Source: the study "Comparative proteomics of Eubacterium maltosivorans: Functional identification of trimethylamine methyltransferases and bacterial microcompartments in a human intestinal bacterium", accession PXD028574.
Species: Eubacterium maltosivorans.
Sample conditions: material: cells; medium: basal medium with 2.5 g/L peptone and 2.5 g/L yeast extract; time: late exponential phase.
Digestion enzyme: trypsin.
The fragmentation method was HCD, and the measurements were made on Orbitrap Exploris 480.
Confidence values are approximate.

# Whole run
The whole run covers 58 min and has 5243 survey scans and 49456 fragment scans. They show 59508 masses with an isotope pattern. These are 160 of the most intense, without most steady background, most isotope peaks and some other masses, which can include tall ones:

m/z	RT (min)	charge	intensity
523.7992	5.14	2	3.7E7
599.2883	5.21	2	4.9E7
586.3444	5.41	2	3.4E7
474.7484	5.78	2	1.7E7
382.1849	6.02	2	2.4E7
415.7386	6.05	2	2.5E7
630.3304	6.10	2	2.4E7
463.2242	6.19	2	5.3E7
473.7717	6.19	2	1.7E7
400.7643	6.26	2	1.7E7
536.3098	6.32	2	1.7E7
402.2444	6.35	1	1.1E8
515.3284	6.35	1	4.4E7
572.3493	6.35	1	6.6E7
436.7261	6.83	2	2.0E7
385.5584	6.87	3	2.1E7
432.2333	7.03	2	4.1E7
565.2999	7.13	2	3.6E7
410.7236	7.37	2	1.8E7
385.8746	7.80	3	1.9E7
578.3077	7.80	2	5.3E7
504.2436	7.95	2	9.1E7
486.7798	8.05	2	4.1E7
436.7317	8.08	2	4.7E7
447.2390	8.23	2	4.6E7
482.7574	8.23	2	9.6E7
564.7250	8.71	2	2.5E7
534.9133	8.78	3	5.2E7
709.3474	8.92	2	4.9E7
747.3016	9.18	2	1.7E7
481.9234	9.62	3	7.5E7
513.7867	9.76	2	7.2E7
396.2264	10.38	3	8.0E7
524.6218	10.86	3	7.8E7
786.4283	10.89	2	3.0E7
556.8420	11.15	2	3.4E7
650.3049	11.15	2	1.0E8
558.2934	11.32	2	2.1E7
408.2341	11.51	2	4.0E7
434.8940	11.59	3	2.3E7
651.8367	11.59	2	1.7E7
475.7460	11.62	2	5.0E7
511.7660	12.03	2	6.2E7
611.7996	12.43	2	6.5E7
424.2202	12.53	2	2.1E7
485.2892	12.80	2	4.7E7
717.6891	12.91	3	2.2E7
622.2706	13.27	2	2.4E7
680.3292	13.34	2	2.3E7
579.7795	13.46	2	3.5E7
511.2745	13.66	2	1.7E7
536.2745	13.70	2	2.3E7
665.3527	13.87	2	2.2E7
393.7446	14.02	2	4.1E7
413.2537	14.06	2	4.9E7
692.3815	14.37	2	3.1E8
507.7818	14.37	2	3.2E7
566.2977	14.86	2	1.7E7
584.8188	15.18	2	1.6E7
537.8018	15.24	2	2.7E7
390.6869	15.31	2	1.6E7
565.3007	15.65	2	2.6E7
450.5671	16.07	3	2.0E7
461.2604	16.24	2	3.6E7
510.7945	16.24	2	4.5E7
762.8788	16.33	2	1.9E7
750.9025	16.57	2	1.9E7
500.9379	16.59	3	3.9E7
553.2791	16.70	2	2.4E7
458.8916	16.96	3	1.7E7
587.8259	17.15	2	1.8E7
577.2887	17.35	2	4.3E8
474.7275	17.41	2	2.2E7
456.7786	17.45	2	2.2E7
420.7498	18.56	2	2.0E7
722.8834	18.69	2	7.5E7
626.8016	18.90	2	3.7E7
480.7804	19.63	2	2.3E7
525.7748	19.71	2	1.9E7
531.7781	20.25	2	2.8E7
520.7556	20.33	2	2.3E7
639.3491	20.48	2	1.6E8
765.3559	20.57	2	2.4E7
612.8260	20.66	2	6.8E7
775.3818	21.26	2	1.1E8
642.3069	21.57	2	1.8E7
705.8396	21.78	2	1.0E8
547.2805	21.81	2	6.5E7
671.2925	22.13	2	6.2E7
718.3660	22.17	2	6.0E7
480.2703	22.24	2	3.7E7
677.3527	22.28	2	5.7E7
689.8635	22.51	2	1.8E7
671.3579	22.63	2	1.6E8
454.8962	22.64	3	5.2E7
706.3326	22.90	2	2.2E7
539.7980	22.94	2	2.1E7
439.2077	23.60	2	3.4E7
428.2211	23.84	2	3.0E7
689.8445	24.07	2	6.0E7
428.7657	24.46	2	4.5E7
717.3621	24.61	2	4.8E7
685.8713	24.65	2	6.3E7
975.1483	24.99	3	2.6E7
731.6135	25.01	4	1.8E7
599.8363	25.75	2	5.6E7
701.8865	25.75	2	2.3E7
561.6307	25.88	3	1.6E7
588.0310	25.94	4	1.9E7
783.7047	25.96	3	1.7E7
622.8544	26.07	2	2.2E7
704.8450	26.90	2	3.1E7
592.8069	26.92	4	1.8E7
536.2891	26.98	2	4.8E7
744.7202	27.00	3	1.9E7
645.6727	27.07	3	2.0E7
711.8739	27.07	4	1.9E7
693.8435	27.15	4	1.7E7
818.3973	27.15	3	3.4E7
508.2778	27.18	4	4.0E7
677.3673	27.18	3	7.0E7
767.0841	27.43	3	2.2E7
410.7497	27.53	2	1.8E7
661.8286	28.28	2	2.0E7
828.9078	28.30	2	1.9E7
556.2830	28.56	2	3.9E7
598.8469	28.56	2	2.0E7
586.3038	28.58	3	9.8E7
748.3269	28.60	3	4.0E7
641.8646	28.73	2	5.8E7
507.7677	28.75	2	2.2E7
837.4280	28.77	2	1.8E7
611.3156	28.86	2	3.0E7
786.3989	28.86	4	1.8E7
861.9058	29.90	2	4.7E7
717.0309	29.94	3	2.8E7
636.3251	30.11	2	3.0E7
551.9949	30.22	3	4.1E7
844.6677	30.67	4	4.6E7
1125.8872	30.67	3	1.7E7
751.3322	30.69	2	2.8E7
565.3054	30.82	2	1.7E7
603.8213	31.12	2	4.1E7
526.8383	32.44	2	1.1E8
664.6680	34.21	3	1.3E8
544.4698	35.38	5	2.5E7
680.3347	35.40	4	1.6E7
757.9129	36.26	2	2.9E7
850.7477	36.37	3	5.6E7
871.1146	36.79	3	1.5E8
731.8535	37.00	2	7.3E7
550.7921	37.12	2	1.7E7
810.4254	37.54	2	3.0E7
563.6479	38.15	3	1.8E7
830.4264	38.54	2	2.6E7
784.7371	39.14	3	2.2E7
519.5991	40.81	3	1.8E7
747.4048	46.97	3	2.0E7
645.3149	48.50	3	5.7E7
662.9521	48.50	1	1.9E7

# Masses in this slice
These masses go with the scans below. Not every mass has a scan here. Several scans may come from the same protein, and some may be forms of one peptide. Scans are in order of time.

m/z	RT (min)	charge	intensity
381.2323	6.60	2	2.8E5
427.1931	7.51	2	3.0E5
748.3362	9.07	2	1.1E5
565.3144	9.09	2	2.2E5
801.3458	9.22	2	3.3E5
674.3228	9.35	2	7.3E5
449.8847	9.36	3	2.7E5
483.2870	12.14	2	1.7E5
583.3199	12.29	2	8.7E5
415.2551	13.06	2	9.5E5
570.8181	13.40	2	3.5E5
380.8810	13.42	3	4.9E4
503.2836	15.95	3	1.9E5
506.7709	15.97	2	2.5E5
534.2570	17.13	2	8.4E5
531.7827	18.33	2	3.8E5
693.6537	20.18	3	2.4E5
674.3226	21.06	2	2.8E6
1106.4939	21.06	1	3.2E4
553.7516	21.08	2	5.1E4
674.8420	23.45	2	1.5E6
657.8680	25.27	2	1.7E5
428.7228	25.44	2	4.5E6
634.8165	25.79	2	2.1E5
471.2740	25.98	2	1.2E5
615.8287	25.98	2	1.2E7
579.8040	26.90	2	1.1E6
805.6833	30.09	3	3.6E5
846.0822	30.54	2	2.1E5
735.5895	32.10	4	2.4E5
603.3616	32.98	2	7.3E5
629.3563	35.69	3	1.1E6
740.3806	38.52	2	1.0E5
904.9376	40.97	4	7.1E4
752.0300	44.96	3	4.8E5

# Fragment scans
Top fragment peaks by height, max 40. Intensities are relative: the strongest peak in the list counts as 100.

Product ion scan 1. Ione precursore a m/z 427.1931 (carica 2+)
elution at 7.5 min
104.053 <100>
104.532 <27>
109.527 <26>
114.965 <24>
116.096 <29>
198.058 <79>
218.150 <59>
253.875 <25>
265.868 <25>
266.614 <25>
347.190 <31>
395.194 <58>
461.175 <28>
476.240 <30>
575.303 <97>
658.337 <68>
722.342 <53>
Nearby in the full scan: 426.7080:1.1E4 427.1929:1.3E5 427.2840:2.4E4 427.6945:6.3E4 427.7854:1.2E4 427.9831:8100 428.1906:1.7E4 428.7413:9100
Likeliest peptide: MM[+15.9949]VEEAK
Chance of being right: 80%
Also possible: M[+15.9949]MVEEAK, probability 15%
The peaks do not settle the modification site.
Protein: Methyltetrahydrofolate cobalamin methyltransferase (CPZ25_011950, A0A4P9C8U9)
Peak annotations (best match): [(104.053, "Imm-M"), (218.150, "y2"), (347.190, "y3"), (395.194, "parent-CH4SO²⁺"), (476.240, "y4"), (575.303, "y5"), (658.337, "y6-CH4SO"), (722.342, "y6")]

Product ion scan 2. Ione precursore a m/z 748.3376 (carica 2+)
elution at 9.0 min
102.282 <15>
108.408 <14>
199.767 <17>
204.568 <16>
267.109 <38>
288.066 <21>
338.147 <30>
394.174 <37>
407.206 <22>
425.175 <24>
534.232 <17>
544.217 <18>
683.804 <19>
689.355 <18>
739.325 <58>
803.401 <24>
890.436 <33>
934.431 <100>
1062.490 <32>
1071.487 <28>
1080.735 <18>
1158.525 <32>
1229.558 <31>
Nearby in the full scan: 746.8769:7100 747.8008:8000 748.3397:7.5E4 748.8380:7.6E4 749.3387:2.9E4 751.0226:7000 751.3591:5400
Likeliest peptide: EHASHPSIDDMTR
Chance of being right: 90%
Protein: Uncharacterized protein (CPZ25_004985, A0A2A5TG40)
Peak annotations: [(267.109, "b2"), (338.147, "b3"), (407.206, "y3"), (425.175, "b4"), (683.804, "y12²⁺"), (739.325, "parent-H2O²⁺"), (934.431, "y8"), (1071.487, "y9"), (1158.525, "y10"), (1229.558, "y11")]

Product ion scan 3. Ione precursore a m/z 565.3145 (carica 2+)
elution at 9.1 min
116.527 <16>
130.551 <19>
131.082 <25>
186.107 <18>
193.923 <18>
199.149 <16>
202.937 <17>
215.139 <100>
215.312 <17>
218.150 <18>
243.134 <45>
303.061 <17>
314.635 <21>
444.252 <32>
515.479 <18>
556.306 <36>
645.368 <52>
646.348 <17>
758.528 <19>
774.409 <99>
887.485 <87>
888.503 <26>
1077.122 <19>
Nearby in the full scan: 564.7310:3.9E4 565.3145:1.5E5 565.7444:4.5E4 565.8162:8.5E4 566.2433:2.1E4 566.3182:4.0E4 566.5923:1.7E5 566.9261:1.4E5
Likeliest peptide: EIIEEVNRK
Chance of being right: 90%
Protein: Abasic site processing protein (CPZ25_006910, A0A4P9C8S3)
Peak annotations: [(215.139, "a2"), (243.134, "b2"), (444.252, "y7²⁺"), (556.306, "parent-H2O²⁺"), (645.368, "y5"), (774.409, "y6"), (887.485, "y7")]

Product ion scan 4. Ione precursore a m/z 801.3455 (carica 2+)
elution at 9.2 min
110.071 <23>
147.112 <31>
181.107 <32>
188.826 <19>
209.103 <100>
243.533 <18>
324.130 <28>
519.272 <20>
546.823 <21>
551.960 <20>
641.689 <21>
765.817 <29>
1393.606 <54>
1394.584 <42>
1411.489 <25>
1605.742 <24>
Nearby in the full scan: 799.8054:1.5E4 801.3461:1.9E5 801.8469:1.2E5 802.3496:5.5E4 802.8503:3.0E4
Likeliest peptide: AHDENNECGIGDTVK
Chance of being right: 90%
Protein: Small ribosomal subunit protein uS17 (rpsQ, A0A4P9C8B3)
Peak annotations: [(110.071, "Imm-H"), (147.112, "y1"), (181.107, "a2"), (209.103, "b2"), (324.130, "b3"), (519.272, "y5"), (765.817, "y14²⁺"), (1393.606, "y13")]

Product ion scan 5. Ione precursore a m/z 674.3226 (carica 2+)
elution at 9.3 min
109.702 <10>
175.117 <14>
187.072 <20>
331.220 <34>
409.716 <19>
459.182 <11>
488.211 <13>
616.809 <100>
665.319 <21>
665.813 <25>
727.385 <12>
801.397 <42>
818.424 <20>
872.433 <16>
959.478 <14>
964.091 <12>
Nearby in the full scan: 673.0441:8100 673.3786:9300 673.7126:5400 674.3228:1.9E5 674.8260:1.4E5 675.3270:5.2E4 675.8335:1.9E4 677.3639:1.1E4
Likeliest peptide: DAANSAPAFGDRR
Chance of being right: 99%
Protein: Delta-aminolevulinic acid dehydratase (CPZ25_016795, A0A4P9CDF0)
Peak annotations: [(175.117, "y1"), (187.072, "b2"), (331.220, "y2"), (409.716, "y7²⁺"), (459.182, "b5"), (488.211, "int PAFGD"), (616.809, "y12²⁺"), (665.319, "parent-H2O²⁺"), (665.813, "parent-NH3²⁺"), (801.397, "y7-NH3"), (818.424, "y7"), (872.433, "y8-NH3")]

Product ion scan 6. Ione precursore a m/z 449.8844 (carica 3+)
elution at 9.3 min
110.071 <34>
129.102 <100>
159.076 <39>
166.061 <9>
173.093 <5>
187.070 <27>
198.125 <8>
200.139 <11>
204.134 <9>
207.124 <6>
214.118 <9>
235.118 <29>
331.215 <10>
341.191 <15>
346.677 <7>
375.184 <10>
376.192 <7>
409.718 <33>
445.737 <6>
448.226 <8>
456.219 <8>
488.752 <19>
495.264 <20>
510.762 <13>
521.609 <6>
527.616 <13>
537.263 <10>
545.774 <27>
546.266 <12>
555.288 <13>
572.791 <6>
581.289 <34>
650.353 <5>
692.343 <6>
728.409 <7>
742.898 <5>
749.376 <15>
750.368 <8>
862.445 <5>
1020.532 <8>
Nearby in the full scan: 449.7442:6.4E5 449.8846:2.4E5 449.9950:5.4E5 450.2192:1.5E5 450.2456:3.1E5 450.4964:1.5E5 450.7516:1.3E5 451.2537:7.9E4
Same neutral mass as scan 5, in a different charge state and at about the same time. Shared peaks include scan 5's b2, y2 and y7²⁺.
Likeliest peptide: DAANSAPAFGDRR
Chance of being right: 90%
Protein: Delta-aminolevulinic acid dehydratase (CPZ25_016795, A0A4P9CDF0)
Peak annotations: [(159.076, "a2"), (187.070, "b2"), (331.215, "y2"), (409.718, "y7²⁺"), (488.752, "y9²⁺"), (537.263, "y10-NH3²⁺"), (545.774, "y10²⁺"), (581.289, "y11²⁺")]
Another precursor seems to contribute: SKPHVNIGTIGHVDHGK (4+), giving y2 204.134, y3 341.191, y4 456.219, y5 555.288, y6 692.343, y8 862.445

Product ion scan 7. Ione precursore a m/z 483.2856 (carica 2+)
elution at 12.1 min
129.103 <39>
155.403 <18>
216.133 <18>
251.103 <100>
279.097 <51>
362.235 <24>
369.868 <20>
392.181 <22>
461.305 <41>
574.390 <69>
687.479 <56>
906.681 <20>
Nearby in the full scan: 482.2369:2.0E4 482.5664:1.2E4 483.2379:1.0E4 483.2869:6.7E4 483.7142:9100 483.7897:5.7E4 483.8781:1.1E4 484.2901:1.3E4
Likeliest peptide: DYLIVSKK
Chance of being right: 99%
Protein: ACT domain-containing protein (CPZ25_007925, A0A4P9C6X0)
Peak annotations: [(129.103, "y1-H2O"), (216.133, "int SK"), (251.103, "a2"), (279.097, "b2"), (362.235, "y3"), (392.181, "b3"), (461.305, "y4"), (574.390, "y5"), (687.479, "y6")]

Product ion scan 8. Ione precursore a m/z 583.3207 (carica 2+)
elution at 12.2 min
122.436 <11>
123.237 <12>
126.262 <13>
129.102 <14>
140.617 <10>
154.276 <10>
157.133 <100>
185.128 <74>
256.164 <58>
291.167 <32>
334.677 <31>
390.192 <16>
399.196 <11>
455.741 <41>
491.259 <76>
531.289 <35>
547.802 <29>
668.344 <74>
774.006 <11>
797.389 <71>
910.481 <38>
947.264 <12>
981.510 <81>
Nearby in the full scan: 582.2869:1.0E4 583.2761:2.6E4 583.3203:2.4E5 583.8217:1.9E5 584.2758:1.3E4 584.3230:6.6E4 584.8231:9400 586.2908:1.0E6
Likeliest peptide: AIALEHENIR
Chance of being right: 99%
Protein: Leucine--tRNA ligase (leuS, A0A4P9C6Z3)
Peak annotations: [(157.133, "a2"), (185.128, "b2"), (256.164, "b3"), (334.677, "y5²⁺"), (390.192, "y6-H2O²⁺"), (399.196, "y6²⁺"), (455.741, "y7²⁺"), (491.259, "y8²⁺"), (531.289, "y4"), (547.802, "y9²⁺"), (668.344, "y5"), (797.389, "y6"), (910.481, "y7"), (981.510, "y8")]

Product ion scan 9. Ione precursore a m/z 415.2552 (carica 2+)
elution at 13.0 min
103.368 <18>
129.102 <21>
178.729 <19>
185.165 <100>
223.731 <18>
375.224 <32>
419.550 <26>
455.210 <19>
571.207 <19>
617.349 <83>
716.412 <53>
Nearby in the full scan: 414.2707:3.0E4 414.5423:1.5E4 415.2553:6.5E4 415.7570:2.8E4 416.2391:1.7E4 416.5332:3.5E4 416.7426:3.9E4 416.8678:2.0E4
Likeliest peptide: LVEIVEK
Chance of being right: 95%
Protein: Small ribosomal subunit protein uS17 (rpsQ, A0A4P9C8B3)
Peak annotations: [(129.102, "y1-H2O"), (185.165, "a2"), (375.224, "y3"), (617.349, "y5"), (716.412, "y6")]

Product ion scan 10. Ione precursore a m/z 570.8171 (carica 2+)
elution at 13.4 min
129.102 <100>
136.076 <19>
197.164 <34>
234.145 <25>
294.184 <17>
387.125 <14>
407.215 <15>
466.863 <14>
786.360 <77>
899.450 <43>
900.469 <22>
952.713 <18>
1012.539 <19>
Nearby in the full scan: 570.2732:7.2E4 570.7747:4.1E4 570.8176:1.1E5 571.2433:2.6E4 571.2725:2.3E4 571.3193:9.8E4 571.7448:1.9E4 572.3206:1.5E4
Likeliest peptide: KILPEYYSK
Chance of being right: 99%
Protein: ACT domain-containing protein (CPZ25_007925, A0A4P9C6X0)
Peak annotations: [(129.102, "y1-H2O"), (136.076, "Imm-Y"), (234.145, "y2"), (786.360, "y6"), (899.450, "y7"), (1012.539, "y8")]

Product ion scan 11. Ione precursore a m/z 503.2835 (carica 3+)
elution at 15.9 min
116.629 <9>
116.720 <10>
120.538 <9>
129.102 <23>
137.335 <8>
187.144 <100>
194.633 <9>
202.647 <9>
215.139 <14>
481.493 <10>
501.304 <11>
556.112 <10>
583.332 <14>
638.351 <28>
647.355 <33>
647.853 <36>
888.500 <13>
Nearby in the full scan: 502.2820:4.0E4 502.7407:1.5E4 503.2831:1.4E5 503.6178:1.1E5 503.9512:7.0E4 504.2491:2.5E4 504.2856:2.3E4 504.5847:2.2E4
Likeliest peptide: TIEYLEEKGLGKK
Chance of being right: 90%
Protein: Leucine--tRNA ligase (leuS, A0A4P9C6Z3)
Peak annotations: [(129.102, "y1-H2O"), (187.144, "a2"), (215.139, "b2"), (501.304, "y9²⁺"), (638.351, "y11-H2O²⁺"), (647.355, "y11²⁺"), (647.853, "y11²⁺ M+1"), (888.500, "y8")]

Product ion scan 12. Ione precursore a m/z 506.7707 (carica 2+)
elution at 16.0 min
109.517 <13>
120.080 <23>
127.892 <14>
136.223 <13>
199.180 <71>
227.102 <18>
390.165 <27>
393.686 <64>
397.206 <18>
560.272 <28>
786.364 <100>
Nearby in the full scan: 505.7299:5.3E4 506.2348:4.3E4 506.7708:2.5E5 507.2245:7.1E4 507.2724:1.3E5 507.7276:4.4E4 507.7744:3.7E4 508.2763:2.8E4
Likeliest peptide: ILPEYYSK
Chance of being right: 90%
Protein: ACT domain-containing protein (CPZ25_007925, A0A4P9C6X0)
Peak annotations: [(199.180, "a2"), (227.102, "int PE"), (390.165, "int PEY"), (393.686, "y6²⁺"), (397.206, "y3"), (560.272, "y4"), (786.364, "y6")]

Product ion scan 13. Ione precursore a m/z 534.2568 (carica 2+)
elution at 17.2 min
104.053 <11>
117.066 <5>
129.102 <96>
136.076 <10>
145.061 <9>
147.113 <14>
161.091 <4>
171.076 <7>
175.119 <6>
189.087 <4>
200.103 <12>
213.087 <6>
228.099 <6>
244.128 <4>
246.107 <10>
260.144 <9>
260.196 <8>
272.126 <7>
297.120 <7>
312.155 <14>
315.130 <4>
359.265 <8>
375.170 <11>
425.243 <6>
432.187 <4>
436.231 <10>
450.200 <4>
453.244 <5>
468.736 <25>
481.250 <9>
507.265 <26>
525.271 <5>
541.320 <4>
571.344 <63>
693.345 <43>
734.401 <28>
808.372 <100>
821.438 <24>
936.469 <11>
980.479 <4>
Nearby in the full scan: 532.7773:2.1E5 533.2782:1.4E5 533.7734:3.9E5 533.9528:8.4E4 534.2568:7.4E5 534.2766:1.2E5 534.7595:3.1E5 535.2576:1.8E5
Likeliest peptide: MKDWAFNR
Chance of being right: 99%
Protein: Leucine--tRNA ligase (leuS, A0A4P9C6Z3)
Peak annotations: [(104.053, "Imm-M"), (175.119, "y1"), (244.128, "int KD"), (260.144, "b2"), (272.126, "b4-H2O²⁺"), (375.170, "b3"), (436.231, "y3"), (468.736, "y7²⁺"), (507.265, "y4"), (693.345, "y5"), (808.372, "y6"), (936.469, "y7")]

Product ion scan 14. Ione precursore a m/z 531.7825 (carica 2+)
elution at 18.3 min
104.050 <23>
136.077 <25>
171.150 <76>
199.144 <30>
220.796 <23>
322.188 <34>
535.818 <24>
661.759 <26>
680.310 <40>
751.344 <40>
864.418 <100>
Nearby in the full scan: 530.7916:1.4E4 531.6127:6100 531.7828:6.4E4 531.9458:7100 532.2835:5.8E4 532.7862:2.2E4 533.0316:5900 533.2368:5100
Likeliest peptide: VVLANEDFR
Chance of being right: 99%
Protein: Leucine--tRNA ligase (leuS, A0A4P9C6Z3)
Peak annotations: [(171.150, "a2"), (199.144, "b2"), (322.188, "y2"), (680.310, "y5"), (751.344, "y6"), (864.418, "y7")]

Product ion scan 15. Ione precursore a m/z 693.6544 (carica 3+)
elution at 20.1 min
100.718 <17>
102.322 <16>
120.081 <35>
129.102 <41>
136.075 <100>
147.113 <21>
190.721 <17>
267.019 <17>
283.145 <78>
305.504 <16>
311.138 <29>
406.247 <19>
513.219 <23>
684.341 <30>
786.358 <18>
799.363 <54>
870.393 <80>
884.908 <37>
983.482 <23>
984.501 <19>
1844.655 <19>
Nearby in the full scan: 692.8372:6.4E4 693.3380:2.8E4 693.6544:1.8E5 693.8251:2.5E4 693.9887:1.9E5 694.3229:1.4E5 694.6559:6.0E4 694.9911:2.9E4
Likeliest peptide: YFDNKNDQALADYDKMK
Chance of being right: 99%
Protein: Leucine--tRNA ligase (leuS, A0A4P9C6Z3)
Peak annotations: [(120.081, "Imm-F"), (129.102, "y1-H2O"), (136.075, "Imm-Y"), (147.113, "y1"), (283.145, "a2"), (311.138, "b2"), (406.247, "y3"), (513.219, "b8²⁺"), (684.341, "y5"), (799.363, "y6"), (870.393, "y7"), (884.908, "y15²⁺"), (983.482, "y8")]

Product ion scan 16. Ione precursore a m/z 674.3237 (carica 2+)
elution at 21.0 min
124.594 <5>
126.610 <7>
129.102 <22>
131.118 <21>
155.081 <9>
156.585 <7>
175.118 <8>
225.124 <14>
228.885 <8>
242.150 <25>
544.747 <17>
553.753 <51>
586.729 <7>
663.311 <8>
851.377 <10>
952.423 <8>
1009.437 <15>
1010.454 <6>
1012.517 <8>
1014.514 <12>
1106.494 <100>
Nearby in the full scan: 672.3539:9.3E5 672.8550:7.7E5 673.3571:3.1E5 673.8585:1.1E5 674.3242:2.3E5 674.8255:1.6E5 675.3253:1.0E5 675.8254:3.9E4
Likeliest peptide: IQPGTGMMEIDR
Chance of being right: 99%
Protein: Type 1 encapsulin shell protein (CPZ25_005460, A0A4P9C5Y2)
Peak annotations: [(155.081, "int PG"), (175.118, "y1"), (225.124, "b2-NH3"), (242.150, "b2"), (544.747, "y10-H2O²⁺"), (553.753, "y10²⁺"), (663.311, "y5"), (851.377, "y7"), (952.423, "y8"), (1009.437, "y9"), (1106.494, "y10")]

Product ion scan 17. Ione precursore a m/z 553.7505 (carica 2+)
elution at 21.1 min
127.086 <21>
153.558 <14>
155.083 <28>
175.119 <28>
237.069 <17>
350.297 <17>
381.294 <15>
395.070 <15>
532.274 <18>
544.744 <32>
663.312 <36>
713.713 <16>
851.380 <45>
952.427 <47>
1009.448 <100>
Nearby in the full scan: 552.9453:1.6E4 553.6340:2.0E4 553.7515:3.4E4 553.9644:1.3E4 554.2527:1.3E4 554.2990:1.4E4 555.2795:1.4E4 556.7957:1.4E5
Compared with scan 16, this peptide measures about 241.15 Da lighter. The two peak together, so the shorter may have broken off the longer in the ion source. The peaks in common include that scan's y1, y5, y7, y8 and y9.
Likeliest peptide: PGTGMMEIDR
Chance of being right: 99%
Protein: Type 1 encapsulin shell protein (CPZ25_005460, A0A4P9C5Y2)
Peak annotations: [(127.086, "a2"), (155.083, "b2"), (175.119, "y1"), (532.274, "y4"), (544.744, "parent-H2O²⁺"), (663.312, "y5"), (851.380, "y7"), (952.427, "y8"), (1009.448, "y9")]

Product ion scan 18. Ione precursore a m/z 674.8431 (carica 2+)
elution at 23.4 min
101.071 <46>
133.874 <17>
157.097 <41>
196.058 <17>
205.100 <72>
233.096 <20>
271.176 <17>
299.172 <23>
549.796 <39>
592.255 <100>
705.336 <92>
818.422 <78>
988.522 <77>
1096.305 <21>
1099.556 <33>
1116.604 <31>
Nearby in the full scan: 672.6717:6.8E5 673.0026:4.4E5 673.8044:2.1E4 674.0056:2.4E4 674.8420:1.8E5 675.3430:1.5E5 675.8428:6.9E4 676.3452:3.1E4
Likeliest peptide: TMQGLILGSDGEK
Chance of being right: 90%
Protein: Leucine--tRNA ligase (leuS, A0A4P9C6Z3)
Peak annotations: [(101.071, "Imm-Q"), (205.100, "a2"), (233.096, "b2"), (299.172, "int QGL"), (549.796, "y11-H2O²⁺"), (592.255, "y6"), (705.336, "y7"), (818.422, "y8"), (988.522, "y10"), (1099.556, "y11-NH3"), (1116.604, "y11")]

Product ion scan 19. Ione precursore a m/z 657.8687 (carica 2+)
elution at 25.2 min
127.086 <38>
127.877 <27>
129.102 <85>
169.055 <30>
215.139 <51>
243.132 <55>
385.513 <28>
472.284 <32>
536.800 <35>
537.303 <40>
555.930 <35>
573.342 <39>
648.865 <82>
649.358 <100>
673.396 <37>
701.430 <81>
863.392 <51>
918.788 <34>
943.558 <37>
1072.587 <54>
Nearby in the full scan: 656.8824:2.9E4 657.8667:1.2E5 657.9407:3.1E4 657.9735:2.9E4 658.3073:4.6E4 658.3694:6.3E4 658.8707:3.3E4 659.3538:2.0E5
Likeliest peptide: ELEELKELGVR
Chance of being right: 90%
Protein: Delta-aminolevulinic acid dehydratase (CPZ25_016795, A0A4P9CDF0)
Peak annotations: [(215.139, "a2"), (243.132, "b2"), (472.284, "y8²⁺"), (536.800, "y9²⁺"), (537.303, "y9²⁺ M+1"), (573.342, "y5"), (648.865, "parent-H2O²⁺"), (649.358, "parent-NH3²⁺"), (701.430, "y6"), (943.558, "y8"), (1072.587, "y9")]

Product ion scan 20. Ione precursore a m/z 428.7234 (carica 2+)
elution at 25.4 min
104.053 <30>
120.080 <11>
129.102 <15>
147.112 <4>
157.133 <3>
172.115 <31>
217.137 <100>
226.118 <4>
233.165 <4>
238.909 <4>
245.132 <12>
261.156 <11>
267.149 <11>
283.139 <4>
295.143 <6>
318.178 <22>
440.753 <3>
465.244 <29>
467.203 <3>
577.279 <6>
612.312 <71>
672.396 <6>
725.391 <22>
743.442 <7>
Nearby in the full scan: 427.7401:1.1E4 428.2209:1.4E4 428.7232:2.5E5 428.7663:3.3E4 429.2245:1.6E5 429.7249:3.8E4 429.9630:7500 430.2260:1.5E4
Likeliest peptide: MIFFGNK
Chance of being right: 99%
Protein: Type 1 encapsulin shell protein (CPZ25_005460, A0A4P9C5Y2)
Peak annotations: [(104.053, "Imm-M"), (120.080, "Imm-F"), (129.102, "y1-H2O"), (147.112, "y1"), (217.137, "a2"), (245.132, "b2"), (261.156, "y2"), (267.149, "int FF-CO"), (295.143, "int FF"), (318.178, "y3"), (465.244, "y4"), (612.312, "y5"), (725.391, "y6")]

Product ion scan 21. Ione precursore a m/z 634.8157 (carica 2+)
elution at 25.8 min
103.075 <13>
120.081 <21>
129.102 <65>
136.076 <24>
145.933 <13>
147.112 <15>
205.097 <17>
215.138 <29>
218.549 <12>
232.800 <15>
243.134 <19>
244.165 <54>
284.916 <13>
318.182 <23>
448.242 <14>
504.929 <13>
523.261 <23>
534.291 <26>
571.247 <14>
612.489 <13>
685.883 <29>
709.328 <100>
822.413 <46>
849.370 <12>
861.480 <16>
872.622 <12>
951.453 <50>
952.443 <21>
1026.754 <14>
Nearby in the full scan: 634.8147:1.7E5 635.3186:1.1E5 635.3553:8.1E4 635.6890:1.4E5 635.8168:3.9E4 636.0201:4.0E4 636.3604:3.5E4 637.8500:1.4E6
Likeliest peptide: FGLEIGEGQYR
Chance of being right: 99%
Protein: Histidinol-phosphatase (CPZ25_000530, A0A4P9C3L2)
Peak annotations: [(120.081, "Imm-F"), (136.076, "Imm-Y"), (205.097, "b2"), (215.138, "int LE-CO"), (243.134, "int LE"), (318.182, "b3"), (523.261, "y4"), (709.328, "y6"), (822.413, "y7"), (951.453, "y8")]

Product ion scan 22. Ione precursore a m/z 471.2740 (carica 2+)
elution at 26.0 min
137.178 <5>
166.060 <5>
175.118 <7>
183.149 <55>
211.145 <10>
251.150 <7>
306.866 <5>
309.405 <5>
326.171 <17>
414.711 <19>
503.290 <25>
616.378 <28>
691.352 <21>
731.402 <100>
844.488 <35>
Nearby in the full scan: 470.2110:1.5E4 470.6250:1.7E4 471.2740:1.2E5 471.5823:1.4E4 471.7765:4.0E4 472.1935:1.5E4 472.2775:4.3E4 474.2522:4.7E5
Likeliest peptide: PIDLSAVAR
Chance of being right: 99%
Protein: Type 1 encapsulin shell protein (CPZ25_005460, A0A4P9C5Y2)
Peak annotations: [(175.118, "y1"), (183.149, "a2"), (211.145, "b2"), (326.171, "b3"), (503.290, "y5"), (616.378, "y6"), (731.402, "y7"), (844.488, "y8")]

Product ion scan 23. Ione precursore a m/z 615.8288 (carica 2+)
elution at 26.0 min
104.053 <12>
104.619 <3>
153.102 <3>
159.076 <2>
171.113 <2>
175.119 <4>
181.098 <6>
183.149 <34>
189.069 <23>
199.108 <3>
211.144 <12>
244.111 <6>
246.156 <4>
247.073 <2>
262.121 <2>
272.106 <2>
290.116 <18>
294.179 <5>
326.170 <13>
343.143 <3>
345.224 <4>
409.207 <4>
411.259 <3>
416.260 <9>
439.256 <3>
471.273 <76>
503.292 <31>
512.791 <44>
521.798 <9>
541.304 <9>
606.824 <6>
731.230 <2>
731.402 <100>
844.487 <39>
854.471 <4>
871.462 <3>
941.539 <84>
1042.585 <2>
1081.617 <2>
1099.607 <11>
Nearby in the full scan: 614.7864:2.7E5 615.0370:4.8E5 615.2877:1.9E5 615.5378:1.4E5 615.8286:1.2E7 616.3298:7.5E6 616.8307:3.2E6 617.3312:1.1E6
Relative to scan 22, this peptide measures about 289.11 Da heavier. The two peak together, so the shorter may have broken off the longer in the ion source. The peaks in common include scan 22's y1, y5, y7 and y8.
Likeliest peptide: MGTPIDLSAVAR
Chance of being right: 99%
Protein: Type 1 encapsulin shell protein (CPZ25_005460, A0A4P9C5Y2)
Peak annotations: [(104.053, "Imm-M"), (159.076, "int GT"), (171.113, "int AV"), (175.119, "y1"), (181.098, "int TP-H2O"), (183.149, "int PI-CO"), (189.069, "b2"), (199.108, "int TP"), (211.144, "int PI"), (246.156, "y2"), (262.121, "a3"), (272.106, "b3-H2O"), (290.116, "b3"), (326.170, "int PID"), (345.224, "y3"), (416.260, "y4"), (439.256, "int PIDL"), (471.273, "y9²⁺"), (503.292, "y5"), (512.791, "y10-H2O²⁺"), (521.798, "y10²⁺"), (541.304, "y11-H2O²⁺"), (606.824, "parent-H2O²⁺"), (731.402, "y7"), (844.487, "y8"), (941.539, "y9"), (1042.585, "y10"), (1099.607, "y11")]

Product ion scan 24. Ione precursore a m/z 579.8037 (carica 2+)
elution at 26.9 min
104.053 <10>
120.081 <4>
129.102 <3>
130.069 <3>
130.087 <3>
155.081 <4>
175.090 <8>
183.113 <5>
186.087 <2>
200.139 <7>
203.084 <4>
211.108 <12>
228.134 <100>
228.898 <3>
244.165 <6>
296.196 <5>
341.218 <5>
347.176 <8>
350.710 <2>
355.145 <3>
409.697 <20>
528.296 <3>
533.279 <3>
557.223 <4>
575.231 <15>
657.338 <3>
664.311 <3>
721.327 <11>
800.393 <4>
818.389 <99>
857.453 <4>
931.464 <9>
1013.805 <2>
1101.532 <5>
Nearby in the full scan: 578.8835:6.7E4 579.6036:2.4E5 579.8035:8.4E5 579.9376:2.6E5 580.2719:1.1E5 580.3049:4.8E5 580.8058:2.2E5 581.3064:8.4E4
Likeliest peptide: LNIPGMSVCPK
Chance of being right: 99%
Protein: Large ribosomal subunit protein bL32 (rpmF, A0A4P9CCU9)
Peak annotations: [(104.053, "Imm-M"), (129.102, "y1-H2O"), (130.087, "y1-NH3"), (155.081, "int PG"), (175.090, "int VC-CO"), (200.139, "a2"), (203.084, "int VC"), (211.108, "b2-NH3"), (228.134, "b2"), (244.165, "y2"), (341.218, "b3"), (347.176, "y3"), (409.697, "y8²⁺"), (533.279, "y5"), (575.231, "int PGMSVC"), (664.311, "y6"), (721.327, "y7"), (800.393, "y8-H2O"), (818.389, "y8"), (931.464, "y9")]

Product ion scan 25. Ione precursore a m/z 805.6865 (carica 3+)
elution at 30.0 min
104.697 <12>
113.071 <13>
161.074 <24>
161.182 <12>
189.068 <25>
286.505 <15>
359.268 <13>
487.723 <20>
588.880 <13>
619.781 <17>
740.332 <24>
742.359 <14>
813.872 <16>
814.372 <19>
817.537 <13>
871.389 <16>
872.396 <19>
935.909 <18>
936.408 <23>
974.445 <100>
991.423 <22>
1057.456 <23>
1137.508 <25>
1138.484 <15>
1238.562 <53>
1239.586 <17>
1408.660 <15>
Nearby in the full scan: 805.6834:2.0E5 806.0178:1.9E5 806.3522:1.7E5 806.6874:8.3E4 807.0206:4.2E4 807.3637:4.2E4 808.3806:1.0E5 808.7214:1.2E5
Likeliest peptide: GMIDQEDGSMITYPHYWESR
Chance of being right: 90%
Protein: Glycerol-3-phosphate dehydrogenase (CPZ25_000510, A0A4V1GLH9)
Peak annotations: [(161.074, "a2"), (189.068, "b2"), (487.723, "y7²⁺"), (619.781, "y9²⁺"), (740.332, "y5"), (813.872, "y13²⁺"), (814.372, "y13²⁺ M+1"), (871.389, "y14²⁺"), (935.909, "y15²⁺"), (936.408, "y15²⁺ M+1"), (974.445, "y7"), (991.423, "y16-NH3²⁺"), (1057.456, "y17²⁺"), (1137.508, "y8"), (1238.562, "y9")]

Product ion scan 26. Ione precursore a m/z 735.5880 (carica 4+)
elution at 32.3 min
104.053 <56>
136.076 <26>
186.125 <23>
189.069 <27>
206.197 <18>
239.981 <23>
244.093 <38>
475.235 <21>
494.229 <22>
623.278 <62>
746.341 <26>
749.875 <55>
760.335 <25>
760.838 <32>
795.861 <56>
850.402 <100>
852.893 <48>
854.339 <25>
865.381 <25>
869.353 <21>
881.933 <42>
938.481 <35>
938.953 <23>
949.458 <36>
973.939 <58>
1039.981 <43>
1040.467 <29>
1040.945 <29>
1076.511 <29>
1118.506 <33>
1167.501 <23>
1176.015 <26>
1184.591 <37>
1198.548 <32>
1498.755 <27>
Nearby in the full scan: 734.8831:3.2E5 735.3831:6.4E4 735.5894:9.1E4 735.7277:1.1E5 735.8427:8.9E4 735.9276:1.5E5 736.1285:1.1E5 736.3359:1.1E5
Against scan 25, this peptide measures about 524.29 Da heavier. Shared peaks include scan 25's b2. Moved by the same mass, divided by the ion's charge: that scan's y7 to 1498.755 (y12 here), y7²⁺ to 749.875 (y12²⁺ here), y9²⁺ to 881.933 (y14²⁺ here).
Likeliest peptide: GMIDQEDGSMITYPHYWESRLPEGK
Chance of being right: 60%
Protein: Glycerol-3-phosphate dehydrogenase (CPZ25_000510, A0A4V1GLH9), if the peptide is right
Peak annotations: [(104.053, "Imm-M"), (136.076, "Imm-Y"), (186.125, "y2-H2O"), (189.069, "b2"), (749.875, "y12²⁺"), (881.933, "y14²⁺"), (938.481, "y15²⁺"), (1498.755, "y12")]

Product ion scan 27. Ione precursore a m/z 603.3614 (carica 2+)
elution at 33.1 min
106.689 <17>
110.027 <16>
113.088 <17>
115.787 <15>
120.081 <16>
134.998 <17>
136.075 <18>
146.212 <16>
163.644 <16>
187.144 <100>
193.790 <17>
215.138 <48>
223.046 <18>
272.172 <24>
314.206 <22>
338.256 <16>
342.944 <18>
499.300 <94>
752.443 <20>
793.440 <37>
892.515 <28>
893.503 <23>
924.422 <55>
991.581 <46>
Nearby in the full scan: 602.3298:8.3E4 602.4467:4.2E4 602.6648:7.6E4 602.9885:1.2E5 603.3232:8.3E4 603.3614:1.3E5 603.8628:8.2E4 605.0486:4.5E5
Likeliest peptide: TIVVAVETFVK
Chance of being right: 90%
Protein: Small ribosomal subunit protein uS17 (rpsQ, A0A4P9C8B3)
Peak annotations: [(120.081, "Imm-F"), (187.144, "a2"), (215.138, "b2"), (314.206, "b3"), (793.440, "y7"), (892.515, "y8"), (991.581, "y9")]

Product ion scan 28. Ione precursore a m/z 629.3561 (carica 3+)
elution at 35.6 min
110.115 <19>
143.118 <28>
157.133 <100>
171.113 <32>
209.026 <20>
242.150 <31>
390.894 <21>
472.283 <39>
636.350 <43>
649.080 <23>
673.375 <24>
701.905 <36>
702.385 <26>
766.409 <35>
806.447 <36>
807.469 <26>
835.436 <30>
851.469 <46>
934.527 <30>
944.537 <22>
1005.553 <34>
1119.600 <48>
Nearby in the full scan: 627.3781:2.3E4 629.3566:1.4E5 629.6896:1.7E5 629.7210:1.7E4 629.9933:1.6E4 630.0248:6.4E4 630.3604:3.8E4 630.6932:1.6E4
Likeliest peptide: ALGLEGLLNAQGITTMKR
Chance of being right: 99%
Protein: Type 1 encapsulin shell protein (CPZ25_005460, A0A4P9C5Y2)
Peak annotations: [(143.118, "int LG-CO"), (157.133, "a2"), (171.113, "int LG"), (242.150, "b3"), (636.350, "y5"), (673.375, "y12²⁺"), (701.905, "y13²⁺"), (766.409, "y14²⁺"), (806.447, "y7"), (851.469, "y16²⁺"), (934.527, "y8"), (1005.553, "y9"), (1119.600, "y10")]

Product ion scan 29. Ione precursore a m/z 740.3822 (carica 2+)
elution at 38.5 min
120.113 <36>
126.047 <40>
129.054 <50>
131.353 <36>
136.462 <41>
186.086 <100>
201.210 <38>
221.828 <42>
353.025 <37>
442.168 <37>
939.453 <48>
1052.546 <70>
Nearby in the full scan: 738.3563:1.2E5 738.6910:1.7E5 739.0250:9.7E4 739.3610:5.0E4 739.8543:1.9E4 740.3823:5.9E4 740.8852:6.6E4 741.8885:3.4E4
Likeliest peptide: NAELLEMFNTGLK
Chance of being right: 90%
Protein: Glutamine ABC transporter substrate-binding protein (CPZ25_009665, A0A2A5TCN8)
Peak annotations: [(186.086, "b2"), (939.453, "y8"), (1052.546, "y9")]

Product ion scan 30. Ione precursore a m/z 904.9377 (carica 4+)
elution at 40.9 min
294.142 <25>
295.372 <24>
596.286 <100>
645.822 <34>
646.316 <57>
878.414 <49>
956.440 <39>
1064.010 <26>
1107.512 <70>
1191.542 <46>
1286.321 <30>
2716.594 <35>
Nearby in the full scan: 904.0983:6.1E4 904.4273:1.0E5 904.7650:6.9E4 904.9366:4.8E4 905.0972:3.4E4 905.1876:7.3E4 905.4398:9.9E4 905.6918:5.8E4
Likeliest peptide: AGHPKELDVEDVISEEIDLNSEAAVNISEHNSR
Chance of being right: 60%
Protein: Uncharacterized protein (CPZ25_004985, A0A2A5TG40), if the peptide is right
Peak annotations: [(596.286, "b11²⁺"), (645.822, "b12²⁺"), (878.414, "y16²⁺"), (956.440, "y8"), (1064.010, "y19²⁺"), (1107.512, "y20²⁺"), (1191.542, "b11")]

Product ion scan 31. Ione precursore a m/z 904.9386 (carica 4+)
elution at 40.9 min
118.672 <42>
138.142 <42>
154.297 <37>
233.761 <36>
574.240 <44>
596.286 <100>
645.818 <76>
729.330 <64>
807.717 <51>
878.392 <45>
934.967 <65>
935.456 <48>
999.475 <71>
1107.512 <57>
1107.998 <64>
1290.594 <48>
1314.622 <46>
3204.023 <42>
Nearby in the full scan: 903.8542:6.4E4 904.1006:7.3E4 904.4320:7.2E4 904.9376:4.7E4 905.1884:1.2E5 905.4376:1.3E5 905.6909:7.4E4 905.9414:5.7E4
Likeliest peptide: AGHPKELDVEDVISEEIDLNSEAAVNISEHNSR
Chance of being right: 60%
Protein: Uncharacterized protein (CPZ25_004985, A0A2A5TG40), if the peptide is right
Peak annotations: [(596.286, "b11²⁺"), (645.818, "b12²⁺"), (729.330, "y6"), (934.967, "y17²⁺"), (999.475, "y18²⁺"), (1107.512, "y20²⁺")]

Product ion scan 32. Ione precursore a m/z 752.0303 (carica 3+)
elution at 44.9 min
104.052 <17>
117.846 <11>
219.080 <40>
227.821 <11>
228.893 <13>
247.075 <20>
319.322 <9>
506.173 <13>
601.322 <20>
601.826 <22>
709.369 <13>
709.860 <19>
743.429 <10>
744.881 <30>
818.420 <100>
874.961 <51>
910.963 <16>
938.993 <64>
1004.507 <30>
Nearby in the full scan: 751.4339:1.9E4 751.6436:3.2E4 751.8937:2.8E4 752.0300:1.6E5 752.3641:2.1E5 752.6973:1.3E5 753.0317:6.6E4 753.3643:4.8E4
Likeliest peptide: DMMGAIFATDALLGNDRLC[+71.0371]R
Chance of being right: 35%
Protein: Methyltetrahydrofolate cobalamin methyltransferase (CPZ25_011950, A0A4P9C8U9), if the peptide is right
Peak annotations: [(104.052, "Imm-M"), (219.080, "a2"), (247.075, "b2"), (506.173, "b5"), (601.322, "y10²⁺"), (601.826, "y10²⁺ M+1"), (709.369, "y12²⁺"), (744.881, "y13²⁺"), (818.420, "y14²⁺"), (874.961, "y15²⁺"), (938.993, "y17²⁺"), (1004.507, "y18²⁺")]

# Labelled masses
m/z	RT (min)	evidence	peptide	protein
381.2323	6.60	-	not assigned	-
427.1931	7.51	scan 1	MM[+15.9949]VEEAK (site uncertain)	Methyltetrahydrofolate cobalamin methyltransferase (A0A4P9C8U9)
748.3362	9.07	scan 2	EHASHPSIDDMTR	Uncharacterized protein (A0A2A5TG40)
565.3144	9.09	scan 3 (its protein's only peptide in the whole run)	EIIEEVNRK	Abasic site processing protein (A0A4P9C8S3) (rests on one peptide)
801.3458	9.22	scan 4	AHDENNECGIGDTVK	rpsQ
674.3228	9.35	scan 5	DAANSAPAFGDRR	Delta-aminolevulinic acid dehydratase (A0A4P9CDF0)
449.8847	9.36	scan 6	DAANSAPAFGDRR	Delta-aminolevulinic acid dehydratase (A0A4P9CDF0)
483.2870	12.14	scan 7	DYLIVSKK	ACT domain-containing protein (A0A4P9C6X0)
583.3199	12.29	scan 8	AIALEHENIR	leuS
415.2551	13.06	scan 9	LVEIVEK	rpsQ
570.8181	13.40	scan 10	KILPEYYSK	ACT domain-containing protein (A0A4P9C6X0)
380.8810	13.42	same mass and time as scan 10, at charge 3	KILPEYYSK	ACT domain-containing protein (A0A4P9C6X0)
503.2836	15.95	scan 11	TIEYLEEKGLGKK	leuS
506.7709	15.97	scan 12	ILPEYYSK	ACT domain-containing protein (A0A4P9C6X0)
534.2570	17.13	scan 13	MKDWAFNR	leuS
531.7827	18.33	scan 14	VVLANEDFR	leuS
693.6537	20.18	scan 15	YFDNKNDQALADYDKMK	leuS
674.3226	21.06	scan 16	IQPGTGMMEIDR	Type 1 encapsulin shell protein (A0A4P9C5Y2)
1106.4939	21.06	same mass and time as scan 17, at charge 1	PGTGMMEIDR	Type 1 encapsulin shell protein (A0A4P9C5Y2)
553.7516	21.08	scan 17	PGTGMMEIDR	Type 1 encapsulin shell protein (A0A4P9C5Y2)
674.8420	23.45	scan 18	TMQGLILGSDGEK	leuS
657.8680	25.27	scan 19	ELEELKELGVR	Delta-aminolevulinic acid dehydratase (A0A4P9CDF0)
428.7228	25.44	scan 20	MIFFGNK	Type 1 encapsulin shell protein (A0A4P9C5Y2)
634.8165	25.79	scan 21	FGLEIGEGQYR	Histidinol-phosphatase (A0A4P9C3L2)
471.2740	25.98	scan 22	PIDLSAVAR	Type 1 encapsulin shell protein (A0A4P9C5Y2)
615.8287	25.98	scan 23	MGTPIDLSAVAR	Type 1 encapsulin shell protein (A0A4P9C5Y2)
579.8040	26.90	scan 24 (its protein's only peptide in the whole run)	LNIPGMSVCPK	rpmF (rests on one peptide)
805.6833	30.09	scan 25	GMIDQEDGSMITYPHYWESR	Glycerol-3-phosphate dehydrogenase (A0A4V1GLH9)
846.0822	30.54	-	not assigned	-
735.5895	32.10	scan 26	GMIDQEDGSMITYPHYWESRLPEGK (uncertain)	Glycerol-3-phosphate dehydrogenase (A0A4V1GLH9), if the peptide is right
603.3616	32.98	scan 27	TIVVAVETFVK	rpsQ
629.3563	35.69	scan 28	ALGLEGLLNAQGITTMKR	Type 1 encapsulin shell protein (A0A4P9C5Y2)
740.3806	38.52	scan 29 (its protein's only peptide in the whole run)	NAELLEMFNTGLK	Glutamine ABC transporter substrate-binding protein (A0A2A5TCN8) (rests on one peptide)
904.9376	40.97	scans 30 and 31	AGHPKELDVEDVISEEIDLNSEAAVNISEHNSR (uncertain)	Uncharacterized protein (A0A2A5TG40), if the peptide is right
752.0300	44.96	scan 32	DMMGAIFATDALLGNDRLC[+71.0371]R (only a guess)	Methyltetrahydrofolate cobalamin methyltransferase (A0A4P9C8U9), if the peptide is right

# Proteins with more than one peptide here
- Scans 4, 9 and 27: 3 peptides of Small ribosomal subunit protein uS17 (rpsQ, A0A4P9C8B3). These scans cover residues 22-32, 48-62 and 77-83 of its 85 residues.
- Scans 5, 6 and 19: 2 peptides of Delta-aminolevulinic acid dehydratase (CPZ25_016795, A0A4P9CDF0). These scans cover residues 59-69 and 202-214 of its 321 residues.
- Scans 7, 10 and 12: 3 peptides of ACT domain-containing protein (CPZ25_007925, A0A4P9C6X0). These scans cover residues 4-19 of its 144 residues.
- Scans 8, 11, 13, 14, 15 and 18: 6 peptides of Leucine--tRNA ligase (leuS, A0A4P9C6Z3). These scans cover residues 164-172, 399-411, 417-424, 508-524, 569-581 and 770-779 of its 803 residues.
- Scans 16, 17, 20, 22, 23 and 28: 6 peptides of Type 1 encapsulin shell protein (CPZ25_005460, A0A4P9C5Y2). These scans cover residues 96-107, 119-143 and 187-198 of its 269 residues.